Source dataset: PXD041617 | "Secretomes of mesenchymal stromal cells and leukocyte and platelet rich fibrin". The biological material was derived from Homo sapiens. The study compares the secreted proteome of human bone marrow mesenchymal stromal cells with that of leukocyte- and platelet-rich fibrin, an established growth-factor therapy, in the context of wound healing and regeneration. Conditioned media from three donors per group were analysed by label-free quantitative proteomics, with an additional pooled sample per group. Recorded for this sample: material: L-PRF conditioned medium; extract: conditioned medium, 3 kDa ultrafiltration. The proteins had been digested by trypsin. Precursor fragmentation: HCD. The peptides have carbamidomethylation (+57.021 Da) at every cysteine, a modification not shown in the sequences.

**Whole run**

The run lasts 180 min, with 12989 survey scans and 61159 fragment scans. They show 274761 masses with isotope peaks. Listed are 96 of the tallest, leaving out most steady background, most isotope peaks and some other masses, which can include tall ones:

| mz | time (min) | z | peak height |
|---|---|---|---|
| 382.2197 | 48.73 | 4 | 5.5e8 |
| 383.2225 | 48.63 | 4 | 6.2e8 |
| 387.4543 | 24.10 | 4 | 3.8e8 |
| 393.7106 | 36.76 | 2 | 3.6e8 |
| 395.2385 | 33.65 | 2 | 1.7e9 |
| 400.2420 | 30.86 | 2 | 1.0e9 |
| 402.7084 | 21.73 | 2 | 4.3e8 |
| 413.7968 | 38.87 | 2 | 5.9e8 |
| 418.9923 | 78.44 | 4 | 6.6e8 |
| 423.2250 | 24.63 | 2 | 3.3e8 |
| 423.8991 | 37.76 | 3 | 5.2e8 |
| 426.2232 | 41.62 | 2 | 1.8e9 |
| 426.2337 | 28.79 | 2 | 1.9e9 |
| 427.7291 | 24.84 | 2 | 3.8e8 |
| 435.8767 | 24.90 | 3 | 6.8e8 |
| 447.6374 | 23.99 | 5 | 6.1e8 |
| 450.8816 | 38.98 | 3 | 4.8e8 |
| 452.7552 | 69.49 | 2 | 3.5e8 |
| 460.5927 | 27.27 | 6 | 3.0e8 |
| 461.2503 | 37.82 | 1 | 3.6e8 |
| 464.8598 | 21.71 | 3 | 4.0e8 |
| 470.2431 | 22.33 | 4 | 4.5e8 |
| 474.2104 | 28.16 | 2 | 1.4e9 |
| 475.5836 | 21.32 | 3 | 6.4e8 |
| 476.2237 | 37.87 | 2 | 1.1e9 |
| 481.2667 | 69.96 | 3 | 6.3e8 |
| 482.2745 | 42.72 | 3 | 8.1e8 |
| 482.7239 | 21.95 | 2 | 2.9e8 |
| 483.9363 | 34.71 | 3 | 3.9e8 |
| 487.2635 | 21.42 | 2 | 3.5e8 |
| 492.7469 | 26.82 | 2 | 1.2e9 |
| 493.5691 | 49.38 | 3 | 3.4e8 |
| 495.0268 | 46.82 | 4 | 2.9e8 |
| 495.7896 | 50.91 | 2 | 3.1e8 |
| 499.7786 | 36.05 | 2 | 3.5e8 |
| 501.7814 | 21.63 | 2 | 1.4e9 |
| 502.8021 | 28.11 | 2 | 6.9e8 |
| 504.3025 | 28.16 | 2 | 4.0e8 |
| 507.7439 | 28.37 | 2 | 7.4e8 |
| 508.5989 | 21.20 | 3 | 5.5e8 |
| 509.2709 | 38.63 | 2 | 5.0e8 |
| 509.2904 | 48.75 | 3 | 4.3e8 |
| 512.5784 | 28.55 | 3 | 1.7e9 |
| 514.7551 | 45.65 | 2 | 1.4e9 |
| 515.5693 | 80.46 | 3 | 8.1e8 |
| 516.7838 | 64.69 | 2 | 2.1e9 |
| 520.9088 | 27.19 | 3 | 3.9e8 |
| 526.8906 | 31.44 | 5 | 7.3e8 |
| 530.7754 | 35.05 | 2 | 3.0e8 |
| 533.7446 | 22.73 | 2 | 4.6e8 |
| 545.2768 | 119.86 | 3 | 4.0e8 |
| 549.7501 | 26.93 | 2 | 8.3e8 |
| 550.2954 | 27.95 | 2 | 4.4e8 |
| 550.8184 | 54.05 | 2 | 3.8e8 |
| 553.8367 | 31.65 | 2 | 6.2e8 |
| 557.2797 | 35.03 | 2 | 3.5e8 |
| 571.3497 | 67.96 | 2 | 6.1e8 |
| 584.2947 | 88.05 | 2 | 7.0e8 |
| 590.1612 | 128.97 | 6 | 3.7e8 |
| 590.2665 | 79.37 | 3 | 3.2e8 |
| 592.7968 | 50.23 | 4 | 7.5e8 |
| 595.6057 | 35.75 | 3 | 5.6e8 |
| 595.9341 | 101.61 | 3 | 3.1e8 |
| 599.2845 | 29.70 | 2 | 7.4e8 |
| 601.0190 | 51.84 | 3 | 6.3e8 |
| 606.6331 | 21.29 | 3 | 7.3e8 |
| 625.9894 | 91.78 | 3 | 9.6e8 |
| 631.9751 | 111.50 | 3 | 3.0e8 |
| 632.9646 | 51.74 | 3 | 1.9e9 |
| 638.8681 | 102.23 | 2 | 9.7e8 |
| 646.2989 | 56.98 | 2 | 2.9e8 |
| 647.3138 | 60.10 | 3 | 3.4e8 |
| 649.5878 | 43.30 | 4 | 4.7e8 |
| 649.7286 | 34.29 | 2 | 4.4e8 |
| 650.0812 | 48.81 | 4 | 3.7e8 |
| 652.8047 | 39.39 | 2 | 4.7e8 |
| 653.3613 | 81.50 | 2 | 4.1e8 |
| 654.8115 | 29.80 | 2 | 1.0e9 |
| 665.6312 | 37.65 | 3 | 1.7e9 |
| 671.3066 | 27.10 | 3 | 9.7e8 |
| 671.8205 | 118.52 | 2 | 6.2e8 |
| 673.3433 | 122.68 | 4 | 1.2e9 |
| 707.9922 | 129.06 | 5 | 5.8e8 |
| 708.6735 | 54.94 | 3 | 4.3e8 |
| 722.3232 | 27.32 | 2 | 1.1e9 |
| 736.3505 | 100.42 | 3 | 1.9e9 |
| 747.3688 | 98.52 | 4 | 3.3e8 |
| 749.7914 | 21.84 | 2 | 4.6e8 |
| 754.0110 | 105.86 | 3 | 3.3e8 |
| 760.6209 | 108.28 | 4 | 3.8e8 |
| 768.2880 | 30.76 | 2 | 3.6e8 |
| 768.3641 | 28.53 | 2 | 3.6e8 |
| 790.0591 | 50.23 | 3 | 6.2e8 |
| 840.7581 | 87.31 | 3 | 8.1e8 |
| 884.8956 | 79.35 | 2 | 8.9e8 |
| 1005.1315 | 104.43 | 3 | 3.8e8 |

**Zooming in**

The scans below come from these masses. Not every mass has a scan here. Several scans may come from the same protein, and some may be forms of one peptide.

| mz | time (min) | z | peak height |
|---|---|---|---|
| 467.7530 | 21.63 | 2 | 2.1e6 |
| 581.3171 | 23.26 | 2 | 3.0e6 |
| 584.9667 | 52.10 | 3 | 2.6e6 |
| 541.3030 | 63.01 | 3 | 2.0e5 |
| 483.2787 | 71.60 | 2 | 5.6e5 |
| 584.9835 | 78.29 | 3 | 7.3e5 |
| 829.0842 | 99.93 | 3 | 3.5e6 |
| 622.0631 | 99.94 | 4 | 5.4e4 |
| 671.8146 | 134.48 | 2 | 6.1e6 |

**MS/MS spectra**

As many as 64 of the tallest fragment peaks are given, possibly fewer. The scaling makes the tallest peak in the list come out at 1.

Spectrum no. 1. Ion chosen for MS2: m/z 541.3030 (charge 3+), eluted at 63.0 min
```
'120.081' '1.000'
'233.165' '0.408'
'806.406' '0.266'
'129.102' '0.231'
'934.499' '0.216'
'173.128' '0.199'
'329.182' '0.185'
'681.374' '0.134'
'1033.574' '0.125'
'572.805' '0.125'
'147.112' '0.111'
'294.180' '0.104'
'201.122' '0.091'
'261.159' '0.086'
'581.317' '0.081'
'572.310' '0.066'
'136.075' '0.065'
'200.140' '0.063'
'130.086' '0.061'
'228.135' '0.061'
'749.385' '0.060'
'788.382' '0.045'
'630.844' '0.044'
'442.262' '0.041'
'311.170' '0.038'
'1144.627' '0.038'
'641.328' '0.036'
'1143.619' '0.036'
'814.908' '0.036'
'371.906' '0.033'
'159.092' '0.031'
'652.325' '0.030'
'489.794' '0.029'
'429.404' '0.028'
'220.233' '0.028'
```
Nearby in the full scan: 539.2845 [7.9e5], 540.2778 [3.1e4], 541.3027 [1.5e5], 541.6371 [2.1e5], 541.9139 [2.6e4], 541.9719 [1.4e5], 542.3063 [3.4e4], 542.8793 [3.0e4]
First choice: FLTVQVKGPTQEFK
Match probability: 0.99
Annotated peaks: 147.112 (y1) | 294.180 (y2) | 652.325 (y5) | 749.385 (y6) | 806.406 (y7) | 934.499 (y8) | 1033.574 (y9) | 581.317 (y10++) | 630.844 (y11++) | 681.374 (y12++) | 261.159 (b2) | 129.102 (y1-H2O) | 130.086 (y1-NH3) | 788.382 (y7-H2O) | 1143.619 (y10-H2O) | 572.805 (y10-NH3++) | 572.310 (b5-NH3) | 233.165 (a2) | 173.128 (internal-TV-CO) | 200.140 (internal-VQ-CO) | 201.122 (internal-TV) | 228.135 (internal-VQ) | 311.170 (internal-TVQ-H2O) | 329.182 (internal-TVQ) | 442.262 (internal-LTVQ) | 120.081 (imm F) | 1144.627 (y10-H2O M+1)

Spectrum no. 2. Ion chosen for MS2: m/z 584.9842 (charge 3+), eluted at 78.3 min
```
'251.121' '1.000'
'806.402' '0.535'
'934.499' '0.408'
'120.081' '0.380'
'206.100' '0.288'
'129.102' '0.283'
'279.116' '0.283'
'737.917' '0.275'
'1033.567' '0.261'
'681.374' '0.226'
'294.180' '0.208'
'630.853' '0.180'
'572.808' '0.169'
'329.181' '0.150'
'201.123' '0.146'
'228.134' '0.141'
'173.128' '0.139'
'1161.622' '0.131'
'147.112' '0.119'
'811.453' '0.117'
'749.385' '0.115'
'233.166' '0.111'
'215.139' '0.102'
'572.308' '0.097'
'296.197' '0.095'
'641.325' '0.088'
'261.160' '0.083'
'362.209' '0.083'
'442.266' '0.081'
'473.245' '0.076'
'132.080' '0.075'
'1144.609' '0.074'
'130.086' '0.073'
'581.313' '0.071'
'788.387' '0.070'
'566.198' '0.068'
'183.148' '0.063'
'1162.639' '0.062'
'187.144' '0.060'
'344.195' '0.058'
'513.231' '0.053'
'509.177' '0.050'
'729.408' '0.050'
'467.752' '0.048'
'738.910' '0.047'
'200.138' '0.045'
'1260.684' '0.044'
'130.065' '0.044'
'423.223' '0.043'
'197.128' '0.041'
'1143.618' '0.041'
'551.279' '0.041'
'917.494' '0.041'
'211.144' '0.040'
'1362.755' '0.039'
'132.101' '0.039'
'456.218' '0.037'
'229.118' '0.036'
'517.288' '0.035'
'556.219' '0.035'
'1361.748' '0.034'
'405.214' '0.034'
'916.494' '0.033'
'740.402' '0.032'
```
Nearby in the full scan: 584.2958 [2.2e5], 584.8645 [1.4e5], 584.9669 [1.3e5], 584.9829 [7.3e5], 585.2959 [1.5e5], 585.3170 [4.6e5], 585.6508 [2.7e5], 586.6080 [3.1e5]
Compared with scan 1, this peptide measures about 131.04 Da heavier. Recurring here: scan 1's y2, y6, y7, y8, y9, y10++, y11++ and y12++.
First choice: MFLTVQVKGPTQEFK
Match probability: 0.99
Annotated peaks: 147.112 (y1) | 294.180 (y2) | 423.223 (y3) | 551.279 (y4) | 749.385 (y6) | 806.402 (y7) | 934.499 (y8) | 467.752 (y8++) | 1033.567 (y9) | 517.288 (y9++) | 1161.622 (y10) | 581.313 (y10++) | 1260.684 (y11) | 630.853 (y11++) | 1361.748 (y12) | 681.374 (y12++) | 737.917 (y13++) | 811.453 (y14++) | 279.116 (b2) | 129.102 (y1-H2O) | 130.086 (y1-NH3) | 405.214 (y3-H2O) | 788.387 (y7-H2O) | 916.494 (y8-H2O) | 1143.618 (y10-H2O) | 1144.609 (y10-NH3) | 572.308 (y10-H2O++) | 572.808 (y10-NH3++) | 729.408 (y13-NH3++) | 251.121 (a2) | 173.128 (internal-TV-CO) | 187.144 (internal-LT-CO) | 197.128 (internal-LT-H2O) | 200.138 (internal-VQ-CO) | 201.123 (internal-TV) | 215.139 (internal-LT) | 228.134 (internal-VQ) | 233.166 (internal-FL-CO) | 261.160 (internal-FL) | 329.181 (internal-TVQ) | 344.195 (internal-FLT-H2O) | 362.209 (internal-FLT) | 442.266 (internal-LTVQ) | 120.081 (imm F) | 1362.755 (y12 M+1)

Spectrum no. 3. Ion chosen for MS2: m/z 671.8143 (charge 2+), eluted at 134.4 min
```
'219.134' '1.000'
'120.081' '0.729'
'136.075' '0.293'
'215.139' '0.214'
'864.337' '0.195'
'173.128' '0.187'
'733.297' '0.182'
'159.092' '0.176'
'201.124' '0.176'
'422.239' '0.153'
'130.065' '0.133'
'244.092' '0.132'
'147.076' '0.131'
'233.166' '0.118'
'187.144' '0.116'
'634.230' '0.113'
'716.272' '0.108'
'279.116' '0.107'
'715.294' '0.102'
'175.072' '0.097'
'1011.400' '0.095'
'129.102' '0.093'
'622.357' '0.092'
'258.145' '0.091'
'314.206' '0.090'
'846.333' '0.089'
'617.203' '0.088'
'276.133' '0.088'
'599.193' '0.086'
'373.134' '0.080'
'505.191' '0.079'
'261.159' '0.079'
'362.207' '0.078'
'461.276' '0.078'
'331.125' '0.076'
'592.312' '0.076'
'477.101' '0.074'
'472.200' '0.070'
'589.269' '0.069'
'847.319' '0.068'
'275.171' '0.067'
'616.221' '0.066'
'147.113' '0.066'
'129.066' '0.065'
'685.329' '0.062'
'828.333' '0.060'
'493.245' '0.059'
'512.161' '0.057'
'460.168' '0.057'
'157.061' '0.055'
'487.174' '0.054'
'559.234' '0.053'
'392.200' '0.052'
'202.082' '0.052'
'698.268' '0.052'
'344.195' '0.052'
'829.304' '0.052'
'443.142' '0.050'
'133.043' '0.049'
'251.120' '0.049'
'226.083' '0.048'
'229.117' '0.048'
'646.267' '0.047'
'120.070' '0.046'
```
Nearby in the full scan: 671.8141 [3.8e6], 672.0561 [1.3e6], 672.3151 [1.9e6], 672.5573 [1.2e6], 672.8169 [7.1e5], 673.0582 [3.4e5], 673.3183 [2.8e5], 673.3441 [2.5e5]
First choice: SSSNEEVMFLTV
Match probability: 0.99
Annotated peaks: 219.134 (y2) | 175.072 (b2) | 505.191 (b5) | 634.230 (b6) | 733.297 (b7) | 864.337 (b8) | 1011.400 (b9) | 201.124 (y2-H2O) | 314.206 (y3-H2O) | 461.276 (y4-H2O) | 592.312 (y5-H2O) | 157.061 (b2-H2O) | 244.092 (b3-H2O) | 487.174 (b5-H2O) | 616.221 (b6-H2O) | 617.203 (b6-NH3) | 715.294 (b7-H2O) | 716.272 (b7-NH3) | 846.333 (b8-H2O) | 847.319 (b8-NH3) | 147.076 (a2) | 187.144 (internal-LT-CO) | 202.082 (internal-SN) | 215.139 (internal-LT) | 229.117 (internal-EV) | 233.166 (internal-FL-CO) | 251.120 (internal-MF-CO) | 261.159 (internal-FL) | 279.116 (internal-MF) | 331.125 (internal-SNE) | 344.195 (internal-FLT-H2O) | 362.207 (internal-FLT) | 373.134 (internal-NEE) | 392.200 (internal-MFL) | 460.168 (internal-SNEE) | 472.200 (internal-NEEV) | 493.245 (internal-MFLT) | 120.081 (imm F)

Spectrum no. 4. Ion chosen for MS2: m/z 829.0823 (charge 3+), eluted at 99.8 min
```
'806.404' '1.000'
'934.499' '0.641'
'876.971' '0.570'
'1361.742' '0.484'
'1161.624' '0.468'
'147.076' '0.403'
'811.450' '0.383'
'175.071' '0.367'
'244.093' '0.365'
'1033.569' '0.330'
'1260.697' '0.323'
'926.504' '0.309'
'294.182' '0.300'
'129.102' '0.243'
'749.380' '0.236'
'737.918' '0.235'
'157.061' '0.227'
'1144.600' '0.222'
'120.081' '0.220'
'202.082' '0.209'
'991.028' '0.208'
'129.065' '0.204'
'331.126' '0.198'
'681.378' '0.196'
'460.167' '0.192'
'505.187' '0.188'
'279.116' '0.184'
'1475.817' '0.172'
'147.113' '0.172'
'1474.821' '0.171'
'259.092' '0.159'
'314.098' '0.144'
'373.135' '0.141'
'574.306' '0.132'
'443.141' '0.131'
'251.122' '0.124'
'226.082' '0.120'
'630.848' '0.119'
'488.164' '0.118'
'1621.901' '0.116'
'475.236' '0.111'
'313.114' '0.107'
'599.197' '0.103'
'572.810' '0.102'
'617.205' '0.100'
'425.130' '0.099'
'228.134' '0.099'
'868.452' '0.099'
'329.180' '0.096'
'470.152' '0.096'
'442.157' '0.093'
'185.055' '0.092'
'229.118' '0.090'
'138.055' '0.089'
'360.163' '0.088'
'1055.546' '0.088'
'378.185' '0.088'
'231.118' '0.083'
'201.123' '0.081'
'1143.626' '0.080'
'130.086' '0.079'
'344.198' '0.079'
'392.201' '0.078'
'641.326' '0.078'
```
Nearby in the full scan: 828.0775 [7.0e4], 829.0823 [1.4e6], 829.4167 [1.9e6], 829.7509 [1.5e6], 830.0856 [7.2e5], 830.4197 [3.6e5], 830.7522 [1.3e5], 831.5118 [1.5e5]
Compared with scan 2, the neutral mass is about 732.29 Da heavier. The peaks in common include that scan's y9, y10, y11, y11++, y12, y12++, y13++ and y14++.
First choice: SSSNEEVMFLTVQVKGPTQEFK
Match probability: 0.99
Annotated peaks: 147.113 (y1) | 294.182 (y2) | 749.380 (y6) | 806.404 (y7) | 934.499 (y8) | 1033.569 (y9) | 1161.624 (y10) | 1260.697 (y11) | 630.848 (y11++) | 1361.742 (y12) | 681.378 (y12++) | 1474.821 (y13) | 737.918 (y13++) | 1621.901 (y14) | 811.450 (y14++) | 876.971 (y15++) | 926.504 (y16++) | 991.028 (y17++) | 1055.546 (y18++) | 175.071 (b2) | 505.187 (b5) | 129.102 (y1-H2O) | 130.086 (y1-NH3) | 1143.626 (y10-H2O) | 1144.600 (y10-NH3) | 868.452 (y15-NH3++) | 157.061 (b2-H2O) | 244.093 (b3-H2O) | 488.164 (b5-NH3) | 617.205 (b6-NH3) | 147.076 (a2) | 201.123 (internal-TV) | 202.082 (internal-SN) | 228.134 (internal-VQ) | 229.118 (internal-EV) | 231.118 (internal-VM) | 251.122 (internal-MF-CO) | 259.092 (internal-EE) | 279.116 (internal-MF) | 313.114 (internal-SNE-H2O) | 329.180 (internal-TVQ) | 331.126 (internal-SNE) | 373.135 (internal-NEE) | 378.185 (internal-VMF) | 392.201 (internal-MFL) | 460.167 (internal-SNEE) | 120.081 (imm F) | 1475.817 (y13 M+1)

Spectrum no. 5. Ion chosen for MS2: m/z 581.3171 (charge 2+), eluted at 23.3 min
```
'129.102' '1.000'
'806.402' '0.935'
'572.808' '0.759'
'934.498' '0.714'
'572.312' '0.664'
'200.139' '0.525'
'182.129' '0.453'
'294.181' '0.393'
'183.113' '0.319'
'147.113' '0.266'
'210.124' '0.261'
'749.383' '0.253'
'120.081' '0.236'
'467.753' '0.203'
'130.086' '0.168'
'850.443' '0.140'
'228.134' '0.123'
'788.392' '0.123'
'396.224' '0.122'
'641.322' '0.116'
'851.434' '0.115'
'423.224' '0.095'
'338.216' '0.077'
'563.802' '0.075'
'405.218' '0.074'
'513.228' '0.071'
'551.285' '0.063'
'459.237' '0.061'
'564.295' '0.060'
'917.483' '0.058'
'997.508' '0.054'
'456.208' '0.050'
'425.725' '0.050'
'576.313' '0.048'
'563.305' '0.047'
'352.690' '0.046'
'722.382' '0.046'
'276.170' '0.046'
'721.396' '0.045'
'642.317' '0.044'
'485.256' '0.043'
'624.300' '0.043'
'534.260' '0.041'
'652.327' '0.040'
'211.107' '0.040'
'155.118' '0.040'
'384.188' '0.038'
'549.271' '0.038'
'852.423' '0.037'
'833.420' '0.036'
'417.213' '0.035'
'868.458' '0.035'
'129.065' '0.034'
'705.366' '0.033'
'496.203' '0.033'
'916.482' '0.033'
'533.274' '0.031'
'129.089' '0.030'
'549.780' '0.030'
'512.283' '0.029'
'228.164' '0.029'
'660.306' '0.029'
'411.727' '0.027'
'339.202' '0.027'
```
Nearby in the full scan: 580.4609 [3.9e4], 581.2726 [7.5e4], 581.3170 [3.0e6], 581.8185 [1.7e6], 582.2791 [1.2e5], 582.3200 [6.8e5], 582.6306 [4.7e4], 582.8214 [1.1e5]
Compared with scan 1, the neutral mass is about 460.27 Da lighter. Recurring here: that scan's y1, y2, y5, y6, y7 and y8.
First choice: QVKGPTQEFK
Match probability: 0.99
Annotated peaks: 147.113 (y1) | 294.181 (y2) | 423.224 (y3) | 551.285 (y4) | 652.327 (y5) | 749.383 (y6) | 806.402 (y7) | 934.498 (y8) | 467.753 (y8++) | 228.134 (b2) | 868.458 (b8) | 129.102 (y1-H2O) | 130.086 (y1-NH3) | 276.170 (y2-H2O) | 533.274 (y4-H2O) | 534.260 (y4-NH3) | 788.392 (y7-H2O) | 916.482 (y8-H2O) | 459.237 (y8-NH3++) | 210.124 (b2-H2O) | 211.107 (b2-NH3) | 338.216 (b3-H2O) | 339.202 (b3-NH3) | 396.224 (b4-NH3) | 721.396 (b7-H2O) | 722.382 (b7-NH3) | 850.443 (b8-H2O) | 425.725 (b8-H2O++) | 997.508 (b9-H2O) | 200.139 (a2) | 572.312 (precursor-H2O++) | 572.808 (precursor-NH3++) | 384.188 (internal-GPTQ) | 456.208 (internal-PTQE) | 120.081 (imm F)

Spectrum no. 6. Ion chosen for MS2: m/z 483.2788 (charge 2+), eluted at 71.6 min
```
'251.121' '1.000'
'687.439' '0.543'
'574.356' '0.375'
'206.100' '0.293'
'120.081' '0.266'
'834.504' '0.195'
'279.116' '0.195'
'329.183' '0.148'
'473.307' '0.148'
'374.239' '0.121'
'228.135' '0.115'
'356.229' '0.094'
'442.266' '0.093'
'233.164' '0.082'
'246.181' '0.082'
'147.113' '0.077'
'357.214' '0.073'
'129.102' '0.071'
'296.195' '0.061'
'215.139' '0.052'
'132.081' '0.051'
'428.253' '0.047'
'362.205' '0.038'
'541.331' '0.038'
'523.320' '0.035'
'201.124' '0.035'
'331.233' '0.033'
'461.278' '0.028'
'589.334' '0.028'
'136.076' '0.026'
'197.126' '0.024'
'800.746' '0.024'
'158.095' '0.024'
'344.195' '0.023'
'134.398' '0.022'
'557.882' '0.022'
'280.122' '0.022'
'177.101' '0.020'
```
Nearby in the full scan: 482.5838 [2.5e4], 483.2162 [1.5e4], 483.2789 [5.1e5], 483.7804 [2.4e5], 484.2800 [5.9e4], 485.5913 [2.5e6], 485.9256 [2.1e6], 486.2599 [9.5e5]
Relative to scan 2, the neutral mass is about 787.39 Da lighter. Shared peaks include that scan's b2 and y1. Shifted by that mass: scan 2's y9 to 246.181 (y2 here), y10 to 374.239 (y3 here), y11 to 473.307 (y4 here), y12 to 574.356 (y5 here).
First choice: MFLTVQVK
Match probability: 0.99
Annotated peaks: 147.113 (y1) | 246.181 (y2) | 374.239 (y3) | 473.307 (y4) | 574.356 (y5) | 687.439 (y6) | 834.504 (y7) | 279.116 (b2) | 129.102 (y1-H2O) | 356.229 (y3-H2O) | 357.214 (y3-NH3) | 251.121 (a2) | 197.126 (internal-LT-H2O) | 201.124 (internal-TV) | 215.139 (internal-LT) | 228.135 (internal-VQ) | 329.183 (internal-TVQ) | 344.195 (internal-FLT-H2O) | 362.205 (internal-FLT) | 428.253 (internal-TVQV) | 442.266 (internal-LTVQ) | 461.278 (internal-FLTV) | 120.081 (imm F)

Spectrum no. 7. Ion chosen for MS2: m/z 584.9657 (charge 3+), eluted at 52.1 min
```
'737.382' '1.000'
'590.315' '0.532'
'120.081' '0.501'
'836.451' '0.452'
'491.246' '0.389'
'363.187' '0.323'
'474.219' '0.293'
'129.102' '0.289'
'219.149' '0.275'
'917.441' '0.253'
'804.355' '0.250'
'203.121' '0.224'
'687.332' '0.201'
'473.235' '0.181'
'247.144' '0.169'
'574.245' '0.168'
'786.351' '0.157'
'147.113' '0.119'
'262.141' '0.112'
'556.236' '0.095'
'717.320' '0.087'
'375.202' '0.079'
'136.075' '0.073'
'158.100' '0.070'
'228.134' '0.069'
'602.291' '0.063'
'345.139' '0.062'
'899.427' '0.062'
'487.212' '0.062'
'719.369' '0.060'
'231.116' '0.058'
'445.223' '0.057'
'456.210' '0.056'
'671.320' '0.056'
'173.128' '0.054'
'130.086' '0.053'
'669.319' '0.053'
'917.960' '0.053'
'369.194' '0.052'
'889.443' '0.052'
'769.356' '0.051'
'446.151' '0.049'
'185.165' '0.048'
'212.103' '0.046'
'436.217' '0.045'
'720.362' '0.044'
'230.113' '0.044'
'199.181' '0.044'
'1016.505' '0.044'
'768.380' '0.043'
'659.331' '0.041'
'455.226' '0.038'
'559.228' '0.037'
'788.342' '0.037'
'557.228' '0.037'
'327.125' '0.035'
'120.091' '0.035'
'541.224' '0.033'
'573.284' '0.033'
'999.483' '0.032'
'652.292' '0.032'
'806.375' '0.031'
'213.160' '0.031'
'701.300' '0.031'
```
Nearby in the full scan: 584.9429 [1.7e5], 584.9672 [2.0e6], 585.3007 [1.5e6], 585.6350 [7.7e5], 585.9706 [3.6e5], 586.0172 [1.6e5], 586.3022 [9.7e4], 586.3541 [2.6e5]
First choice: MVKNEDSLVFVQTDK
Match probability: 0.99
Annotated peaks: 147.113 (y1) | 262.141 (y2) | 363.187 (y3) | 491.246 (y4) | 590.315 (y5) | 737.382 (y6) | 369.194 (y6++) | 836.451 (y7) | 231.116 (b2) | 602.291 (b5) | 717.320 (b6) | 804.355 (b7) | 917.441 (b8) | 1016.505 (b9) | 129.102 (y1-H2O) | 130.086 (y1-NH3) | 473.235 (y4-H2O) | 474.219 (y4-NH3) | 573.284 (y5-NH3) | 719.369 (y6-H2O) | 720.362 (y6-NH3) | 786.351 (b7-H2O) | 899.427 (b8-H2O) | 999.483 (b9-NH3) | 203.121 (a2) | 889.443 (a8) | 185.165 (internal-LV-CO) | 212.103 (internal-QT-H2O) | 213.160 (internal-LV) | 219.149 (internal-VF-CO) | 228.134 (internal-VQ) | 230.113 (internal-QT) | 247.144 (internal-VF) | 345.139 (internal-QTD) | 375.202 (internal-FVQ) | 446.151 (internal-NEDS) | 487.212 (internal-KNED) | 120.081 (imm F)

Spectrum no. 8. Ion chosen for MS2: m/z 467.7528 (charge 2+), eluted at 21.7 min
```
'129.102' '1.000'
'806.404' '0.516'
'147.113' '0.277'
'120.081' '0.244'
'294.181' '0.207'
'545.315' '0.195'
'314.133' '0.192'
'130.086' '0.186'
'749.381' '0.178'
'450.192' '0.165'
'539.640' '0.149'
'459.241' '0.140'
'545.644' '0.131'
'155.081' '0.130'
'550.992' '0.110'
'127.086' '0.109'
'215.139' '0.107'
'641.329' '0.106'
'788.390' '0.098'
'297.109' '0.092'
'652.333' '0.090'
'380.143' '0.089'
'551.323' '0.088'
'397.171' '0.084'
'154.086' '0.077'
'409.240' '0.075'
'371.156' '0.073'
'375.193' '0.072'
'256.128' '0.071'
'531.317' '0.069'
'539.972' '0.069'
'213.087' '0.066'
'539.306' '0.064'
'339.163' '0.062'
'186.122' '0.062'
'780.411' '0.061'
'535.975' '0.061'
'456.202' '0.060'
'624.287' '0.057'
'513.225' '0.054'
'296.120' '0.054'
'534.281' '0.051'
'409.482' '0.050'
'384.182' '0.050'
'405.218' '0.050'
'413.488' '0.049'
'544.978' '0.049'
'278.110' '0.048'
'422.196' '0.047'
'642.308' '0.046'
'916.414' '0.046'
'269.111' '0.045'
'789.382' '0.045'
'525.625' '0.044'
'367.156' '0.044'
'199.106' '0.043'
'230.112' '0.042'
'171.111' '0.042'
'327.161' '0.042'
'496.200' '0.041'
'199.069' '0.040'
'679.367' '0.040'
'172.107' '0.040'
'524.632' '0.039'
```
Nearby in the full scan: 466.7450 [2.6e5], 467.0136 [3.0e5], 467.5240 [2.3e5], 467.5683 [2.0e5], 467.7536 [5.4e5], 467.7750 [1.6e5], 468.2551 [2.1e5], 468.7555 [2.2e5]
Compared with scan 5, this peptide measures about 227.13 Da lighter. Shared peaks include scan 5's y1, y2, y5, y6 and y7. Shifted by that mass: that scan's b8 to 641.329 (b6 here).
First choice: KGPTQEFK
Match probability: 0.98
Annotated peaks: 147.113 (y1) | 294.181 (y2) | 652.333 (y5) | 749.381 (y6) | 375.193 (y6++) | 806.404 (y7) | 186.122 (b2) | 641.329 (b6) | 788.390 (b7) | 129.102 (y1-H2O) | 130.086 (y1-NH3) | 405.218 (y3-H2O) | 789.382 (y7-NH3) | 624.287 (b6-NH3) | 459.241 (precursor-NH3++) | 256.128 (internal-GPT) | 120.081 (imm F)

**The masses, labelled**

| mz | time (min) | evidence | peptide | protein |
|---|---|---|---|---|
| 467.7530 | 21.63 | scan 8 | KGPTQEFK | A2M |
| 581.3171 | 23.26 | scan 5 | QVKGPTQEFK | A2M |
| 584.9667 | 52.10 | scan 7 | MVKNEDSLVFVQTDK | A2M |
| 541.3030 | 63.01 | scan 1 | FLTVQVKGPTQEFK | A2M |
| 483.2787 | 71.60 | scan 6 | MFLTVQVK | A2M |
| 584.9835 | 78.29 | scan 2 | MFLTVQVKGPTQEFK | A2M |
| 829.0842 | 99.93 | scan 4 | SSSNEEVMFLTVQVKGPTQEFK | A2M |
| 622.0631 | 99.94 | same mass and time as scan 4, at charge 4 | SSSNEEVMFLTVQVKGPTQEFK | A2M |
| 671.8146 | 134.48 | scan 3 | SSSNEEVMFLTV | A2M |

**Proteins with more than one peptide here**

- Scans 1, 2, 3, 4, 5, 6, 7 and 8: 8 peptides of Alpha-2-macroglobulin (A2M, P01023). These scans cover residues 94-115 and 121-135 of its 1474 residues.